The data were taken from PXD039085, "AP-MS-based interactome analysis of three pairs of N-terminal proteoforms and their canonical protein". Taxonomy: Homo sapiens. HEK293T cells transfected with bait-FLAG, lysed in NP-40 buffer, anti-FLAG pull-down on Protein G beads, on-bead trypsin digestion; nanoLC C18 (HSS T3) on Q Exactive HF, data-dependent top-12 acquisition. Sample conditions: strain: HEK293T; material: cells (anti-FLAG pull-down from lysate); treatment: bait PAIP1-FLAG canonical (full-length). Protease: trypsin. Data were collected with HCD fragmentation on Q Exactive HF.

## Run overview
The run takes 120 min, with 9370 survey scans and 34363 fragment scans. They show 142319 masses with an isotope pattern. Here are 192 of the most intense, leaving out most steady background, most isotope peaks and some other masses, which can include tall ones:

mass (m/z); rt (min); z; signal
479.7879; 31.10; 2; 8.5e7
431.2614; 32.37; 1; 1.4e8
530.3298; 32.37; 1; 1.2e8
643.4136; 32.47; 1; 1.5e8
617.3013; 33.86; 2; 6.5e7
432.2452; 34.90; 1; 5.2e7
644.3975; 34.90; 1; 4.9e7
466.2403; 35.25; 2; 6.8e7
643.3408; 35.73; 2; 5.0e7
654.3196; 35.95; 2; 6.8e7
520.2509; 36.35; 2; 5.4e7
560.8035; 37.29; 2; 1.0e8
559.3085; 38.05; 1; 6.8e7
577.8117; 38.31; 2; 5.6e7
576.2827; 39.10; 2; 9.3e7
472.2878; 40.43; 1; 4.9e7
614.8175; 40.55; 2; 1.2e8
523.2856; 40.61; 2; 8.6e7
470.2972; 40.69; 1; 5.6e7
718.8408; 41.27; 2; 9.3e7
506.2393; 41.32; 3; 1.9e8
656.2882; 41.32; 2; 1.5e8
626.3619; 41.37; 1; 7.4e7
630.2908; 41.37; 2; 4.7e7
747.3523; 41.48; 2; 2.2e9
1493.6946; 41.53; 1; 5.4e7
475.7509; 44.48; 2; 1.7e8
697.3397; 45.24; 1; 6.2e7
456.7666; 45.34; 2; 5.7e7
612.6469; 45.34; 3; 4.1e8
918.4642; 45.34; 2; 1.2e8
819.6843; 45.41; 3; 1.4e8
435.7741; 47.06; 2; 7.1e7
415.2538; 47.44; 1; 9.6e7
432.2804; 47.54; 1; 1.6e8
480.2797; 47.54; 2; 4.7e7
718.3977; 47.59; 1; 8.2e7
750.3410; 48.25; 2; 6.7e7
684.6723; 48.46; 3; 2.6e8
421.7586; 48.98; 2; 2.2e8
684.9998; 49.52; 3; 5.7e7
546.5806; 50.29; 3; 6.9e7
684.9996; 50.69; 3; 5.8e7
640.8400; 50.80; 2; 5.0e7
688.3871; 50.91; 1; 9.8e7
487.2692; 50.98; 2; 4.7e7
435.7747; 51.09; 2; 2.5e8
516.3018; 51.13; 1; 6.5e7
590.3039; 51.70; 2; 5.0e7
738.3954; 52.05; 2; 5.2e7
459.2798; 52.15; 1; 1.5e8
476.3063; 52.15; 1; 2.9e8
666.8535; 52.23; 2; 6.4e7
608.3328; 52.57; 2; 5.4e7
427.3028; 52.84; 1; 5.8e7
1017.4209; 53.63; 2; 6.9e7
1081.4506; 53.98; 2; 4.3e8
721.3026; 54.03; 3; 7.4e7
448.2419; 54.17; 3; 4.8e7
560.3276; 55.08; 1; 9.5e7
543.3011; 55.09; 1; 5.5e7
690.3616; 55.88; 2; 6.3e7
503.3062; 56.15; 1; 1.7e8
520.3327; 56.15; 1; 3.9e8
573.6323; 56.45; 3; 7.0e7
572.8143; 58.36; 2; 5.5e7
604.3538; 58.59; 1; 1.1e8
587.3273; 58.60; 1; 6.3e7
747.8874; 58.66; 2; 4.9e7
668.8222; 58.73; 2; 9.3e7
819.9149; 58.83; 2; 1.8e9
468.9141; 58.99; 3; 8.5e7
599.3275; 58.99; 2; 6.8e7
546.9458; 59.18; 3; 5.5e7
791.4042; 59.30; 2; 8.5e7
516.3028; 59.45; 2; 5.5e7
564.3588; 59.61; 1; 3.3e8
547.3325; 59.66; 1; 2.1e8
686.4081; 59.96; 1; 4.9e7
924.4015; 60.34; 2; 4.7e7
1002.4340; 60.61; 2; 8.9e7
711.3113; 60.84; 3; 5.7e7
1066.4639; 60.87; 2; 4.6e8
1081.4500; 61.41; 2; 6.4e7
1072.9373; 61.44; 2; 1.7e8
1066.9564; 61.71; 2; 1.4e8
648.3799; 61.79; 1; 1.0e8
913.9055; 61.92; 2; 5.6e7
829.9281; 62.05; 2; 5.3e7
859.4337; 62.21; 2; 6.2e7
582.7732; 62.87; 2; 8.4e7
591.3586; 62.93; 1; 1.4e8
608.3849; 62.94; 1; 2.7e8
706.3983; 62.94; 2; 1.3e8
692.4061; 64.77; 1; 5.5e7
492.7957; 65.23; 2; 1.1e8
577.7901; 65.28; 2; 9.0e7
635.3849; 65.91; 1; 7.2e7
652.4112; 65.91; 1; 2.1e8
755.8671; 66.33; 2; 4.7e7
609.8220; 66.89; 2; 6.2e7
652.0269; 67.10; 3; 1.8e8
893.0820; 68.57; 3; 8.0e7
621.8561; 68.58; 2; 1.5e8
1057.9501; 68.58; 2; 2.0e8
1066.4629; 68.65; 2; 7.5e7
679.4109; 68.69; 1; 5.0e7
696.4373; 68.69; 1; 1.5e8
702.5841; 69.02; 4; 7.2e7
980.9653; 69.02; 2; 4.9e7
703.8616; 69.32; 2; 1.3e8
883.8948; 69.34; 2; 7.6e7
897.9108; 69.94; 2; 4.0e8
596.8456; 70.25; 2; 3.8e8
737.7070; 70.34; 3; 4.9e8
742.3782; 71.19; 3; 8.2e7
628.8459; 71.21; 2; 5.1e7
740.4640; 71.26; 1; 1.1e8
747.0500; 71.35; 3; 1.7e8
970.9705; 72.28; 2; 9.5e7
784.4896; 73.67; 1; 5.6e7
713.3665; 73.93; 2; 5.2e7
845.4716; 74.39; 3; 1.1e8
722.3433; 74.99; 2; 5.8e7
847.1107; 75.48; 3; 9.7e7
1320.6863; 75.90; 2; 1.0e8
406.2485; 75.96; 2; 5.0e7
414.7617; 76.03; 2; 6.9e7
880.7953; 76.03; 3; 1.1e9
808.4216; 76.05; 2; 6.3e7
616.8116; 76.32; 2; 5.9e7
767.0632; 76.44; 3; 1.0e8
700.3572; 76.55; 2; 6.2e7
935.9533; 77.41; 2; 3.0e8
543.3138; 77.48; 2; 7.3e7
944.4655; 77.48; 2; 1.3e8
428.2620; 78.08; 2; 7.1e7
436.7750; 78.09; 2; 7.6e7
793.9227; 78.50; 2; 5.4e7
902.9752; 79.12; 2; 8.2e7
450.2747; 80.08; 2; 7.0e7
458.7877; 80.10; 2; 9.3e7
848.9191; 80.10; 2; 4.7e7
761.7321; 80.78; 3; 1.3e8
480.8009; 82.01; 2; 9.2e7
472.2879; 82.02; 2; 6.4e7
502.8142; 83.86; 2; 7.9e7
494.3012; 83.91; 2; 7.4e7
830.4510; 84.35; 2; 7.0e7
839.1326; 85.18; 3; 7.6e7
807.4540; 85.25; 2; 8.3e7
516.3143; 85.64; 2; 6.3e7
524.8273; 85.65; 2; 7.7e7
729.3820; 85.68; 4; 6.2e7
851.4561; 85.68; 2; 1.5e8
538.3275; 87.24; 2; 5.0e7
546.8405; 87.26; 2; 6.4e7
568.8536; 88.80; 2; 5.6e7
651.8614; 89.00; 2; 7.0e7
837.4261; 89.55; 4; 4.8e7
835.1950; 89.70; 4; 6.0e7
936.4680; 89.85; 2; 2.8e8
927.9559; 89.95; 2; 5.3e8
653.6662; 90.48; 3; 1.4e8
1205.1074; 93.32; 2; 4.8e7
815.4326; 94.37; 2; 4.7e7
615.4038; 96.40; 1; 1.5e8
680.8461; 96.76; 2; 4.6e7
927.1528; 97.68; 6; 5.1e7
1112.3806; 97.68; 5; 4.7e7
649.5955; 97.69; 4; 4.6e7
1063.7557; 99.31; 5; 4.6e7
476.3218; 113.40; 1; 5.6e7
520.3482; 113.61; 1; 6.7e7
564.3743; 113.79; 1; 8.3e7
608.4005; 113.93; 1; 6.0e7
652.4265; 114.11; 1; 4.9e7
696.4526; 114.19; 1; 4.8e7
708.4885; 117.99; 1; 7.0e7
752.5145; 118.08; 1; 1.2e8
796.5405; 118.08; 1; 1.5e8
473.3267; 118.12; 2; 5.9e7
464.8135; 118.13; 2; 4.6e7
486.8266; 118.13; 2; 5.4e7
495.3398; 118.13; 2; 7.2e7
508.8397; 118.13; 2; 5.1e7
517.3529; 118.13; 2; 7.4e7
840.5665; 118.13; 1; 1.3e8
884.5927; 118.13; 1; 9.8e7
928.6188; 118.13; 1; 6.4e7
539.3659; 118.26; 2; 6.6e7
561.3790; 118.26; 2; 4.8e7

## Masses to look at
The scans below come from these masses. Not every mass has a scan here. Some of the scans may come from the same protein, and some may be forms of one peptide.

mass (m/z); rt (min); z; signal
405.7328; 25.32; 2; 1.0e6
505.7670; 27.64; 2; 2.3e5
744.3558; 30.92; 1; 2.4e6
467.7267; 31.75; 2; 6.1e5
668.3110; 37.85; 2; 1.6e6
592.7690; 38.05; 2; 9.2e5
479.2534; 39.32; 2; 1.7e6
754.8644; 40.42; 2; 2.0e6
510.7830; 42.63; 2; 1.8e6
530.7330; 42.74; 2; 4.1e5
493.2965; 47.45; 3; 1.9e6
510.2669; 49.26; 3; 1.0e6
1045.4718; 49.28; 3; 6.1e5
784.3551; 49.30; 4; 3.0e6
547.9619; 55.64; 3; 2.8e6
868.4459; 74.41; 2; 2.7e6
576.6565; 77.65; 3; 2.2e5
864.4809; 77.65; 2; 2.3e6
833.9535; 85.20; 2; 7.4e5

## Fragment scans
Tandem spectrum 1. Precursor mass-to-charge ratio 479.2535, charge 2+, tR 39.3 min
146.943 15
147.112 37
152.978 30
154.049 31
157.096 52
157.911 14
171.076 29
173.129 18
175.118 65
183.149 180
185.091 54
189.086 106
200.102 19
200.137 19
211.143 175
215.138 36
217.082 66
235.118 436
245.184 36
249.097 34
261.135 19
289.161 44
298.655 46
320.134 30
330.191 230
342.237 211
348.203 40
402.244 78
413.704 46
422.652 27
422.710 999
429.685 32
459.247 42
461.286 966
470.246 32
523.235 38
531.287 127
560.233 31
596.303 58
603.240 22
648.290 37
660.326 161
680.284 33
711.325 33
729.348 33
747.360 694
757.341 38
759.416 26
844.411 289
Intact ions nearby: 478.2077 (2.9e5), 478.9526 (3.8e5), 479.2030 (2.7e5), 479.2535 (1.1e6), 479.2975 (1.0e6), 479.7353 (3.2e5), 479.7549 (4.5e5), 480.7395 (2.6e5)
Peak labels: y1 = 175.12, y2 = 289.16, y3 = 402.24, y4 = 531.29, y5 = 660.33, y6 = 747.36, y7 = 844.41, y7 2+ = 422.71, b2 = 211.14, y6-H2O = 729.35, y7-H2O 2+ = 413.70, a2 = 183.15, precursor-H2O 2+ = 470.25, internal-PS-CO = 157.10, internal-PS = 185.09, internal-SE-CO = 189.09, internal-SE = 217.08
Proposed sequence: LPSEELNR [99%]
Source protein: Eukaryotic translation initiation factor 4 gamma 1 (EIF4G1, Q04637)

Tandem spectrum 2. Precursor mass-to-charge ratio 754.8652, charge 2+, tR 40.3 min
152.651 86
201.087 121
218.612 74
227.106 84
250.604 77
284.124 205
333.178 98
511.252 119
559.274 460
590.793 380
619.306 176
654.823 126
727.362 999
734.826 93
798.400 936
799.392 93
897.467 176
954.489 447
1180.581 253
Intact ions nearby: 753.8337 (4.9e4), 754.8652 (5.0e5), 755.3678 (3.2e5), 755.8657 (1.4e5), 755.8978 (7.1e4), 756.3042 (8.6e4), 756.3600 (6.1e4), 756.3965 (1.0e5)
Peak labels: y3 = 333.18, y5 = 559.27, y7 = 727.36, y8 = 798.40, y9 = 897.47, y10 = 954.49, y12 = 1180.58, y12 2+ = 590.79, y13 2+ = 619.31, y14 2+ = 654.82, b2 = 201.09, internal-GPE = 284.12
Proposed sequence: AEAGPEGVAPAPEGEK [99%]
Source protein: Hypoxia up-regulated protein 1 (HYOU1, Q9Y4L1)

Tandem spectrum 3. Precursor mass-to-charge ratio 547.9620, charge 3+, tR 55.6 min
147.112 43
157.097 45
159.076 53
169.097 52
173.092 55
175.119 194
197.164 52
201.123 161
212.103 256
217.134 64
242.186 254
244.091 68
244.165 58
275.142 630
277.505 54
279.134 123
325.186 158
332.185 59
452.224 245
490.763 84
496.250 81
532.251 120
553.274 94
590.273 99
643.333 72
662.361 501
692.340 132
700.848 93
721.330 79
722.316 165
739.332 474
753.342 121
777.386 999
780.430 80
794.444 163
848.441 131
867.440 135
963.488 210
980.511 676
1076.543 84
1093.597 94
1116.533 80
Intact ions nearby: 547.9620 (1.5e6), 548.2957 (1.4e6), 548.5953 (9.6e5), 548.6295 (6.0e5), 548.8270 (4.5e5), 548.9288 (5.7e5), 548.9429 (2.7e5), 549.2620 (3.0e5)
Peak labels: y1 = 175.12, y3 = 452.22, y4 2+ = 275.14, y5 = 662.36, y6 = 777.39, y13 2+ = 700.85, b2 = 242.19, b8 = 794.44, b10 = 980.51, b10 2+ = 490.76, b11 = 1093.60, y4-NH3 = 532.25, y13-NH3 2+ = 692.34, b10-NH3 = 963.49, internal-PN = 212.10, internal-GAD = 244.09, internal-PNL = 325.19, internal-PNLGN = 496.25, internal-PNLGNG = 553.27
Proposed sequence: LKPNLGNGADLPNYR [99%]
Source protein: Nuclear migration protein nudC (NUDC, Q9Y266)

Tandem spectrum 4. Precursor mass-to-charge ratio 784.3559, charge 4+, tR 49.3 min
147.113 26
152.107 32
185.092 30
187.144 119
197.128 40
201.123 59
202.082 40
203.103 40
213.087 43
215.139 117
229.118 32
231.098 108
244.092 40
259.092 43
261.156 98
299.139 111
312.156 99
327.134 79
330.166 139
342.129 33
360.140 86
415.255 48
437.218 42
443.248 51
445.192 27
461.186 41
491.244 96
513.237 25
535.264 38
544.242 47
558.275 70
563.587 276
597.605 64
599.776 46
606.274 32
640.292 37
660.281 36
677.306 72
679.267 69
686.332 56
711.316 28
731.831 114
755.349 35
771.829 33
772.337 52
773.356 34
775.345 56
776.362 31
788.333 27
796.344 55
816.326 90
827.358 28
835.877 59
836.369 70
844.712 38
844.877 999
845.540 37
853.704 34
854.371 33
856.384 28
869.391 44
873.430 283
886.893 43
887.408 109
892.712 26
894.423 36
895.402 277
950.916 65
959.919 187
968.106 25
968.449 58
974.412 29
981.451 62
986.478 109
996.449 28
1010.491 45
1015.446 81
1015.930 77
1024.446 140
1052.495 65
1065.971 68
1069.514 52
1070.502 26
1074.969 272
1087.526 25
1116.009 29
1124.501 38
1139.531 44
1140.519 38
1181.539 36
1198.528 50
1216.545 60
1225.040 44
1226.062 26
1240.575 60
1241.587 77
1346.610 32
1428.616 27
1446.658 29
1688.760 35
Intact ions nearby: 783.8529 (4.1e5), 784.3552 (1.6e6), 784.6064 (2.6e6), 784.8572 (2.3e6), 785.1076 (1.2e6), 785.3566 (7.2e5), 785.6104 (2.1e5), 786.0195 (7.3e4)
Peak labels: y1 = 147.11, y2 = 261.16, y4 = 491.24, y5 = 606.27, y6 = 677.31, y8 = 873.43, y8 2+ = 437.22, y9 = 1010.49, y13 2+ = 731.83, y14 2+ = 796.34, y15 = 1688.76, y15 2+ = 844.88, y15 3+ = 563.59, y16 2+ = 895.40, y17 2+ = 959.92, y18 2+ = 1024.45, y19 2+ = 1074.97, y20 2+ = 1124.50, y22 2+ = 1225.04, b2 = 215.14, b3 = 330.17, b4 = 443.25, b5 = 558.28, b6 = 686.33, b8 = 887.41, b9 = 986.48, b10 = 1087.53, b13 = 1446.66, y6-NH3 = 660.28, y15-H2O 2+ = 835.88, y15-NH3 2+ = 836.37, y16-NH3 2+ = 886.89, y17-H2O 2+ = 950.92, y18-H2O 2+ = 1015.45, y18-NH3 2+ = 1015.93, y19-H2O 2+ = 1065.97, b2-H2O = 197.13, b3-H2O = 312.16, b7-H2O = 755.35, b8-H2O = 869.39, b10-H2O = 1069.51, b10-NH3 = 1070.50, b26-H2O 2+ = 1428.62, a2 = 187.14, a4 = 415.26, internal-VT = 201.12, internal-SN = 202.08, internal-TE-CO = 203.10, internal-TE-H2O = 213.09, internal-DL = 229.12, internal-TE = 231.10, internal-DQ = 244.09, internal-EE = 259.09, internal-TEE-H2O = 342.13, internal-TEE = 360.14, internal-TDLD = 445.19, internal-TEET = 461.19, internal-PEGEEH = 679.27
Proposed sequence: LTDLDQSNVTEETPEGEEHHPVADTENK [99%]
Source protein: a variant or close relative of SERPINE1 mRNA-binding protein 1 (SERBP1, Q8NC51)

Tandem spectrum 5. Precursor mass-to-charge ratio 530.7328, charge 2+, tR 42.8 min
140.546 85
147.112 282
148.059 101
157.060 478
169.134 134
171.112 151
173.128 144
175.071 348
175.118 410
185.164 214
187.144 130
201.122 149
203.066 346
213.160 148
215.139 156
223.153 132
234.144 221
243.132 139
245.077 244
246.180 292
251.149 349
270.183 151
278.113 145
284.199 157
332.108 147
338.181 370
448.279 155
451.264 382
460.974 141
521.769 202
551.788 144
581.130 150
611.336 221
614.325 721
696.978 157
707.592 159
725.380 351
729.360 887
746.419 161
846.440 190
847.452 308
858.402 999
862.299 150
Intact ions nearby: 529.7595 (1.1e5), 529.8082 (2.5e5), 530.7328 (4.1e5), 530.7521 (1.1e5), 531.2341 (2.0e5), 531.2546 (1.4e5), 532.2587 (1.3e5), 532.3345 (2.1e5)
Peak labels: y1 = 175.12, y2 = 338.18, y3 = 451.26, y4 = 614.33, y5 = 729.36, y6 = 858.40, b2 = 203.07, b3 = 332.11, a2 = 175.07, internal-DE = 245.08
Proposed sequence: SDEDYLYR [99%]
Source protein: NADPH--cytochrome P450 reductase (POR, P16435)

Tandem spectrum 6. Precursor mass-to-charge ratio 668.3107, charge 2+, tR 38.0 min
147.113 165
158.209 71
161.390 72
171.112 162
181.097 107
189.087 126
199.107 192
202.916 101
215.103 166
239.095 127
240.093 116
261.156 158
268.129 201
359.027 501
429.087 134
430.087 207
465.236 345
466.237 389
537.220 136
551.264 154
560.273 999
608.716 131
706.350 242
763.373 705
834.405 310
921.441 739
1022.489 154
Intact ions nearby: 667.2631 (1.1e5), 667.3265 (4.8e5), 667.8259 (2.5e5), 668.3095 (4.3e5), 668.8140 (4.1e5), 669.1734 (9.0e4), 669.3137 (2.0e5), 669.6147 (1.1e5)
Peak labels: y1 = 147.11, y2 = 261.16, y6 = 706.35, y7 = 763.37, y8 = 834.41, y9 = 921.44, y10 = 1022.49, y11 2+ = 560.27, y11-H2O 2+ = 551.26, a2 = 189.09, internal-TP-CO = 171.11, internal-TP-H2O = 181.10, internal-TP = 199.11
Proposed sequence: DTPTSAGPNSFNK [99%]
Source protein: PEST proteolytic signal-containing nuclear protein (PCNP, Q8WW12)

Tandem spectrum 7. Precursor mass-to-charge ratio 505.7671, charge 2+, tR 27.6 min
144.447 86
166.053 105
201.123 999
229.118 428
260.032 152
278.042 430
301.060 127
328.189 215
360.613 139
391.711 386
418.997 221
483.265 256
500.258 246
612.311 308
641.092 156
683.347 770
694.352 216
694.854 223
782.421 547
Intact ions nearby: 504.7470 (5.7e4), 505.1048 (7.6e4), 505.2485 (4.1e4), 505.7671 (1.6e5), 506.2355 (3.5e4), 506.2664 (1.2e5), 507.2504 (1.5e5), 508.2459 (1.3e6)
Peak labels: y4 = 483.27, y5 = 612.31, y6 = 683.35, y7 = 782.42, y7 2+ = 391.71, b2 = 229.12, b3 = 328.19, a2 = 201.12
Proposed sequence: DLVAEHQAK [99%]
Source protein: Pseudouridylate synthase RPUSD2 (RPUSD2, Q8IZ73)

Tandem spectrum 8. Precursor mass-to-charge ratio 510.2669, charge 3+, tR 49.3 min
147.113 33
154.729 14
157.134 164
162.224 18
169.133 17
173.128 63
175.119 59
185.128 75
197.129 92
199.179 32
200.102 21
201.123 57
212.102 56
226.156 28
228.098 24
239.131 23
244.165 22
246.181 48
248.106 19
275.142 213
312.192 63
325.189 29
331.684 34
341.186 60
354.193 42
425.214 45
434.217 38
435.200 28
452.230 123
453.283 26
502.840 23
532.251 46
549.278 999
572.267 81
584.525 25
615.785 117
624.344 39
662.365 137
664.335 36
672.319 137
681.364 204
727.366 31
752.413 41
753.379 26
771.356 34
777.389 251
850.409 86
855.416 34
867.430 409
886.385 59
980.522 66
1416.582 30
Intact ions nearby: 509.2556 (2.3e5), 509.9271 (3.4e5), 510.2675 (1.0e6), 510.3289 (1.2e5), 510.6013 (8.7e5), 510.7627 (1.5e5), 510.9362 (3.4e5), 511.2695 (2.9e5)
Relative to scan 3, the neutral mass is about 113.09 Da lighter. Shared peaks include scan 3's y1, y3, y4 2+, y5 and y6. Moved by the same mass, divided by the ion's charge: that scan's b8 to 681.36 (b7 here), b10 to 867.43 (b9 here), b10 2+ to 434.22 (b9 2+ here), b11 to 980.52 (b10 here).
Peak labels: y1 = 175.12, y3 = 452.23, y4 = 549.28, y4 2+ = 275.14, y5 = 662.37, y5 2+ = 331.68, y6 = 777.39, b2 = 226.16, b4 = 453.28, b6 = 624.34, b7 = 681.36, b7 2+ = 341.19, b8 = 752.41, b9 = 867.43, b9 2+ = 434.22, b10 = 980.52, y3-NH3 = 435.20, y4-NH3 = 532.25, b7-NH3 = 664.34, b9-NH3 = 850.41, b9-H2O 2+ = 425.21, internal-PN = 212.10, internal-PNL = 325.19
Proposed sequence: KPNLGNGADLPNYR [99%]
Source protein: Nuclear migration protein nudC (NUDC, Q9Y266)

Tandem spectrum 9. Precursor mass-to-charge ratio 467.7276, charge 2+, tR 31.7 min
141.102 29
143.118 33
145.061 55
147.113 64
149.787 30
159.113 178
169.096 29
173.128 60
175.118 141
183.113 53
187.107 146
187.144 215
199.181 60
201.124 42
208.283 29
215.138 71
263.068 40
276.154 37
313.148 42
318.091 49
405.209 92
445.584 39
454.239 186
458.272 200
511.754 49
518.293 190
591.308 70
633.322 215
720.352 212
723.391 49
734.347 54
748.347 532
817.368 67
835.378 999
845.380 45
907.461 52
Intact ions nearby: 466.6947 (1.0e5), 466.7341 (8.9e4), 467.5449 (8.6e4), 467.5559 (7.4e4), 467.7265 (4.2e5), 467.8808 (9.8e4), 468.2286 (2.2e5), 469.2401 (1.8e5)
Peak labels: y1 = 175.12, y3 = 405.21, y4 = 518.29, y5 = 633.32, y6 = 748.35, y7 = 835.38, b2 = 187.11, y7-H2O = 817.37, b2-H2O = 169.10, a2 = 159.11, internal-LT-CO = 187.14, internal-LT = 215.14, internal-SDD = 318.09
Proposed sequence: VSDDLTER [99%]
Source protein: Prohibitin 1 (PHB1, P35232)

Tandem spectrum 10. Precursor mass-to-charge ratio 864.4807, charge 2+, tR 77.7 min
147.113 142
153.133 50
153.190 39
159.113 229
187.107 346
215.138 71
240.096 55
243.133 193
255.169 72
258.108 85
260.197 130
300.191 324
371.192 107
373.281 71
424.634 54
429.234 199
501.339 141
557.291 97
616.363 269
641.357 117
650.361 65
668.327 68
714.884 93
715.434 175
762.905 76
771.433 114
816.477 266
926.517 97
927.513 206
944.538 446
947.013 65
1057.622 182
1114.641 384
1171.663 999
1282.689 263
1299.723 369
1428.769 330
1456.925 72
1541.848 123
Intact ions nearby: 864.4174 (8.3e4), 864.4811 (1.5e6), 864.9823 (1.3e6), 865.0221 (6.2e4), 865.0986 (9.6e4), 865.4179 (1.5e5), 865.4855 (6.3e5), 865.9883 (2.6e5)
Peak labels: y1 = 147.11, y2 = 260.20, y3 = 373.28, y4 = 501.34, y5 = 616.36, y6 = 715.43, y7 = 816.48, y8 = 944.54, y9 = 1057.62, y10 = 1114.64, y11 = 1171.66, y12 = 1299.72, y12 2+ = 650.36, y13 = 1428.77, y13 2+ = 714.88, y14 = 1541.85, y14 2+ = 771.43, b2 = 187.11, b3 = 300.19, b4 = 429.23, b5 = 557.29, y8-NH3 = 927.51, y12-NH3 = 1282.69, y12-H2O 2+ = 641.36, a2 = 159.11, internal-IE-CO = 215.14, internal-EQ-H2O = 240.10, internal-IE = 243.13, internal-EQ = 258.11, internal-IEQ = 371.19
Proposed sequence: SVIEQGGIQTVDQLIK [99%]
Source protein: Programmed cell death 6-interacting protein (PDCD6IP, Q8WUM4)

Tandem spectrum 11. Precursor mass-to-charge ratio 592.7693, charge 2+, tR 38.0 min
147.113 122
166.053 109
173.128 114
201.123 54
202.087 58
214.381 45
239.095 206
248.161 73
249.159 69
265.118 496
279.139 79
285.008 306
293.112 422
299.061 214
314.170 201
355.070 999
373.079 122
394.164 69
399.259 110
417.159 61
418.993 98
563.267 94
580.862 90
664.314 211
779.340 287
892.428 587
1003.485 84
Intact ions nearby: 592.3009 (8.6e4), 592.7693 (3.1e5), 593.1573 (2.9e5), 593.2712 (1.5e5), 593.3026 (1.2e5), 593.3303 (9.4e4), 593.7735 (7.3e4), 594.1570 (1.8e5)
Peak labels: y1 = 147.11, y2 = 248.16, y5 = 563.27, y6 = 664.31, y7 = 779.34, y8 = 892.43, b2 = 293.11, a2 = 265.12, internal-TGEE = 417.16
Proposed sequence: YEIDTGEETK [99%]
Source protein: Heat shock 70 kDa protein 14 (HSPA14, Q0VDF9)

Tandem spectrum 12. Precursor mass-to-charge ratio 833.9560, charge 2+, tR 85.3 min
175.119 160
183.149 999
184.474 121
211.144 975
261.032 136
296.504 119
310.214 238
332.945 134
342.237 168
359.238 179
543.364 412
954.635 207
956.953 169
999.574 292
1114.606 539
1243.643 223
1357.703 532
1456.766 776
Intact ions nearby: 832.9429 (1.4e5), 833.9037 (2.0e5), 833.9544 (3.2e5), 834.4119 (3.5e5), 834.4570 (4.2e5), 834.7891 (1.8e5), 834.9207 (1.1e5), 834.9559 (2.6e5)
Peak labels: y1 = 175.12, y3 = 359.24, y5 = 543.36, y9 = 999.57, y10 = 1114.61, y11 = 1243.64, y12 = 1357.70, y13 = 1456.77, b2 = 211.14, b3 = 310.21, a2 = 183.15
Proposed sequence: PIVNEDDELVAIIAR [99%]
Source protein: Inosine-5'-monophosphate dehydrogenase 2 (IMPDH2, P12268)

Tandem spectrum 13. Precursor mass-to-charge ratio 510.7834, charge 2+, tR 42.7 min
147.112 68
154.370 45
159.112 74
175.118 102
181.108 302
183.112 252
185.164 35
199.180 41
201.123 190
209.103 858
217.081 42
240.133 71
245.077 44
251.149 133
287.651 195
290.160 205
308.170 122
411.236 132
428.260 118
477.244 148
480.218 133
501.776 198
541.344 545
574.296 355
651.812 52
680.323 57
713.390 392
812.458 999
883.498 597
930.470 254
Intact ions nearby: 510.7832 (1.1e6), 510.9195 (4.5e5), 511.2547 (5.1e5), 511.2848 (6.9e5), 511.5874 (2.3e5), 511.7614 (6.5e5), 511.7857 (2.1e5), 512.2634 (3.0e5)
Peak labels: y1 = 175.12, y4 = 428.26, y5 = 541.34, y7 = 713.39, y8 = 812.46, y9 = 883.50, b2 = 209.10, b3 = 308.17, b5 = 480.22, y4-NH3 = 411.24, b3-H2O = 290.16, a2 = 181.11, precursor-H2O 2+ = 501.78
Proposed sequence: HAVGDIPGVR [99%]
Source protein: Small ribosomal subunit protein uS12 (RPS23, P62266)

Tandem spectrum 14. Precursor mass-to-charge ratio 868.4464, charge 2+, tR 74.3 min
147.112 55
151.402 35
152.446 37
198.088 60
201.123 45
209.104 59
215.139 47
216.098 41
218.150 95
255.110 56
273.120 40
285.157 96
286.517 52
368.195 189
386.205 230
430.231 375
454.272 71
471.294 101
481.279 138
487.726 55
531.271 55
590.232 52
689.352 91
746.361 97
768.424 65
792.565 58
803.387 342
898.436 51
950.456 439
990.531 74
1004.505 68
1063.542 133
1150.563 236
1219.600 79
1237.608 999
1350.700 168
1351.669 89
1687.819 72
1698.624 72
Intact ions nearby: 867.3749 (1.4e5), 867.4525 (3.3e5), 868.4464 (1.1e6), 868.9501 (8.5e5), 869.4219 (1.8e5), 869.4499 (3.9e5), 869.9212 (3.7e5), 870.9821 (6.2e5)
Peak labels: y1 = 147.11, y2 = 218.15, y4 = 430.23, y5 = 531.27, y7 = 689.35, y8 = 746.36, y9 = 803.39, y10 = 950.46, y11 = 1063.54, y12 = 1150.56, y13 = 1237.61, y14 = 1350.70, b3 = 285.16, b4 = 386.21, b10 = 990.53, y2-NH3 = 201.12, y13-H2O = 1219.60, b4-H2O = 368.20, b5-H2O = 481.28, b8-H2O = 768.42, internal-NT-H2O = 198.09, internal-TI = 215.14, internal-NT = 216.10, internal-GNT-H2O = 255.11, internal-GNT = 273.12
Proposed sequence: LGNTISSLFGGGTTPDAK [99%]
Source protein: Hypoxia up-regulated protein 1 (HYOU1, Q9Y4L1)

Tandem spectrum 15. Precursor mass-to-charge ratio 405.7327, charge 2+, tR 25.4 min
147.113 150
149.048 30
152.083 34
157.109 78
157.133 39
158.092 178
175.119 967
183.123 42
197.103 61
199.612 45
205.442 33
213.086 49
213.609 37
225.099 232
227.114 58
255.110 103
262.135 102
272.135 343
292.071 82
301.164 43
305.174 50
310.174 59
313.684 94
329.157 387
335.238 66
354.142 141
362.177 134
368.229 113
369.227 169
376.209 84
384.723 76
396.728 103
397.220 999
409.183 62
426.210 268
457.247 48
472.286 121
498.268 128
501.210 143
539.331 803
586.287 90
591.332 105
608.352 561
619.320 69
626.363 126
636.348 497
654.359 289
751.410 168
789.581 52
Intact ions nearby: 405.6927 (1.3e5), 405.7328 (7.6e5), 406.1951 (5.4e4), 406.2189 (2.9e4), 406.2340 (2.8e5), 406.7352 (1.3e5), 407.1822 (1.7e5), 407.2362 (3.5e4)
Peak labels: y1 = 175.12, y5 = 539.33, y6 = 654.36, b2 = 272.14, b3 = 329.16, b4 = 426.21, b4 2+ = 213.61, b5 2+ = 262.14, b6 = 636.35, y1-H2O = 157.11, y1-NH3 = 158.09, y3-NH3 = 368.23, b2-NH3 = 255.11, b4-NH3 = 409.18, b6-NH3 = 619.32, a3 = 301.16, a6 = 608.35, precursor-H2O 2+ = 396.73, precursor-NH3 2+ = 397.22
Proposed sequence: RDGPPLR [99%]
Source protein: Eukaryotic translation initiation factor 4H (EIF4H, Q15056)

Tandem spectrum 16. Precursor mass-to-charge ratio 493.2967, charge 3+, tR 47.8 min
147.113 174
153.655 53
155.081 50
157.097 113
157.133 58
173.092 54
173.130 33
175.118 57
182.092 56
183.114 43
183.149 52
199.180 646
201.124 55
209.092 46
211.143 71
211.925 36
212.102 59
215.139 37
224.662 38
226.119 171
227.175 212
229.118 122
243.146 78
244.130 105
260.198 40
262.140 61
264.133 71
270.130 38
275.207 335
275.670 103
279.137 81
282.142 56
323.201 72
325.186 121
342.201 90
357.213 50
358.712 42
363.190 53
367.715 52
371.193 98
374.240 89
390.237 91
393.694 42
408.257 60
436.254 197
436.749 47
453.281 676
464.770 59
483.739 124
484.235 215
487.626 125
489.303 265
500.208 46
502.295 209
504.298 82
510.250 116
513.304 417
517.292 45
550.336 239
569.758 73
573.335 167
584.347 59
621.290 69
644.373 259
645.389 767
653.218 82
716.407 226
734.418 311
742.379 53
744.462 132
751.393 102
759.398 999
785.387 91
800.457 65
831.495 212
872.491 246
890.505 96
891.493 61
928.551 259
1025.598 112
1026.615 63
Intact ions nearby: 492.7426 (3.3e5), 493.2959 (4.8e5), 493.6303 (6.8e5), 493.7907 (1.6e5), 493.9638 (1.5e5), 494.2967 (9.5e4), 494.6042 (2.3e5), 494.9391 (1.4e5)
Peak labels: y1 = 147.11, y2 = 275.21, y3 = 390.24, y4 = 489.30, y6 = 645.39, y6 2+ = 323.20, y7 = 744.46, y8 = 831.50, y9 = 928.55, y9 2+ = 464.77, y10 = 1025.60, y10 2+ = 513.30, b2 = 243.15, b4 = 453.28, b5 = 550.34, b5 2+ = 275.67, b7 = 734.42, b7 2+ = 367.72, b9 = 890.51, y10-H2O 2+ = 504.30, b2-NH3 = 226.12, b4-NH3 = 436.25, b7-H2O = 716.41, b7-H2O 2+ = 358.71, b9-H2O = 872.49, b9-H2O 2+ = 436.75, precursor-NH3 3+ = 487.63, internal-VG = 157.10, internal-PL-CO = 183.15, internal-PL = 211.14, internal-NP = 212.10, internal-DK = 244.13, internal-PPS-H2O = 264.13, internal-PPS = 282.14, internal-NPL = 325.19, internal-GVVD = 371.19
Proposed sequence: KNPLPPSVGVVDKK [99%]
Source protein: SERPINE1 mRNA-binding protein 1 (SERBP1, Q8NC51)

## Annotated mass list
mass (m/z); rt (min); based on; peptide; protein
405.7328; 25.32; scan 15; RDGPPLR; EIF4H
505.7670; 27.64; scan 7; DLVAEHQAK; RPUSD2
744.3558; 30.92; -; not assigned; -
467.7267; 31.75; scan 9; VSDDLTER; PHB1
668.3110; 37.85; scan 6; DTPTSAGPNSFNK; PCNP
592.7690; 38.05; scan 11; YEIDTGEETK; HSPA14
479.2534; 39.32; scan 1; LPSEELNR; EIF4G1
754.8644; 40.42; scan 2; AEAGPEGVAPAPEGEK; HYOU1
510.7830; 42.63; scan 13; HAVGDIPGVR; RPS23
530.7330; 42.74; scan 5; SDEDYLYR; POR
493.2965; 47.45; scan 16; KNPLPPSVGVVDKK; SERBP1
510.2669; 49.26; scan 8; KPNLGNGADLPNYR; NUDC
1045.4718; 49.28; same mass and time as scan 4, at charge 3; LTDLDQSNVTEETPEGEEHHPVADTENK; a variant or close relative of SERBP1
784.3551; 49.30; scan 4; LTDLDQSNVTEETPEGEEHHPVADTENK; a variant or close relative of SERBP1
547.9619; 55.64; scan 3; LKPNLGNGADLPNYR; NUDC
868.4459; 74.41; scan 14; LGNTISSLFGGGTTPDAK; HYOU1
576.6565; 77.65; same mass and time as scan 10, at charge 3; SVIEQGGIQTVDQLIK; PDCD6IP
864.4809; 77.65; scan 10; SVIEQGGIQTVDQLIK; PDCD6IP
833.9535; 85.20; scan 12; PIVNEDDELVAIIAR; IMPDH2

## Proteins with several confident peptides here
- Scans 2 and 14: 2 peptides of Hypoxia up-regulated protein 1 (HYOU1, Q9Y4L1). These scans cover residues 577-594 and 670-685 of its 999 residues.
- Scans 3 and 8: 2 peptides of Nuclear migration protein nudC (NUDC, Q9Y266). These scans cover residues 159-173 of its 331 residues.
- Scans 4 and 16: 2 peptides of SERPINE1 mRNA-binding protein 1 (SERBP1, Q8NC51) or of its close relatives.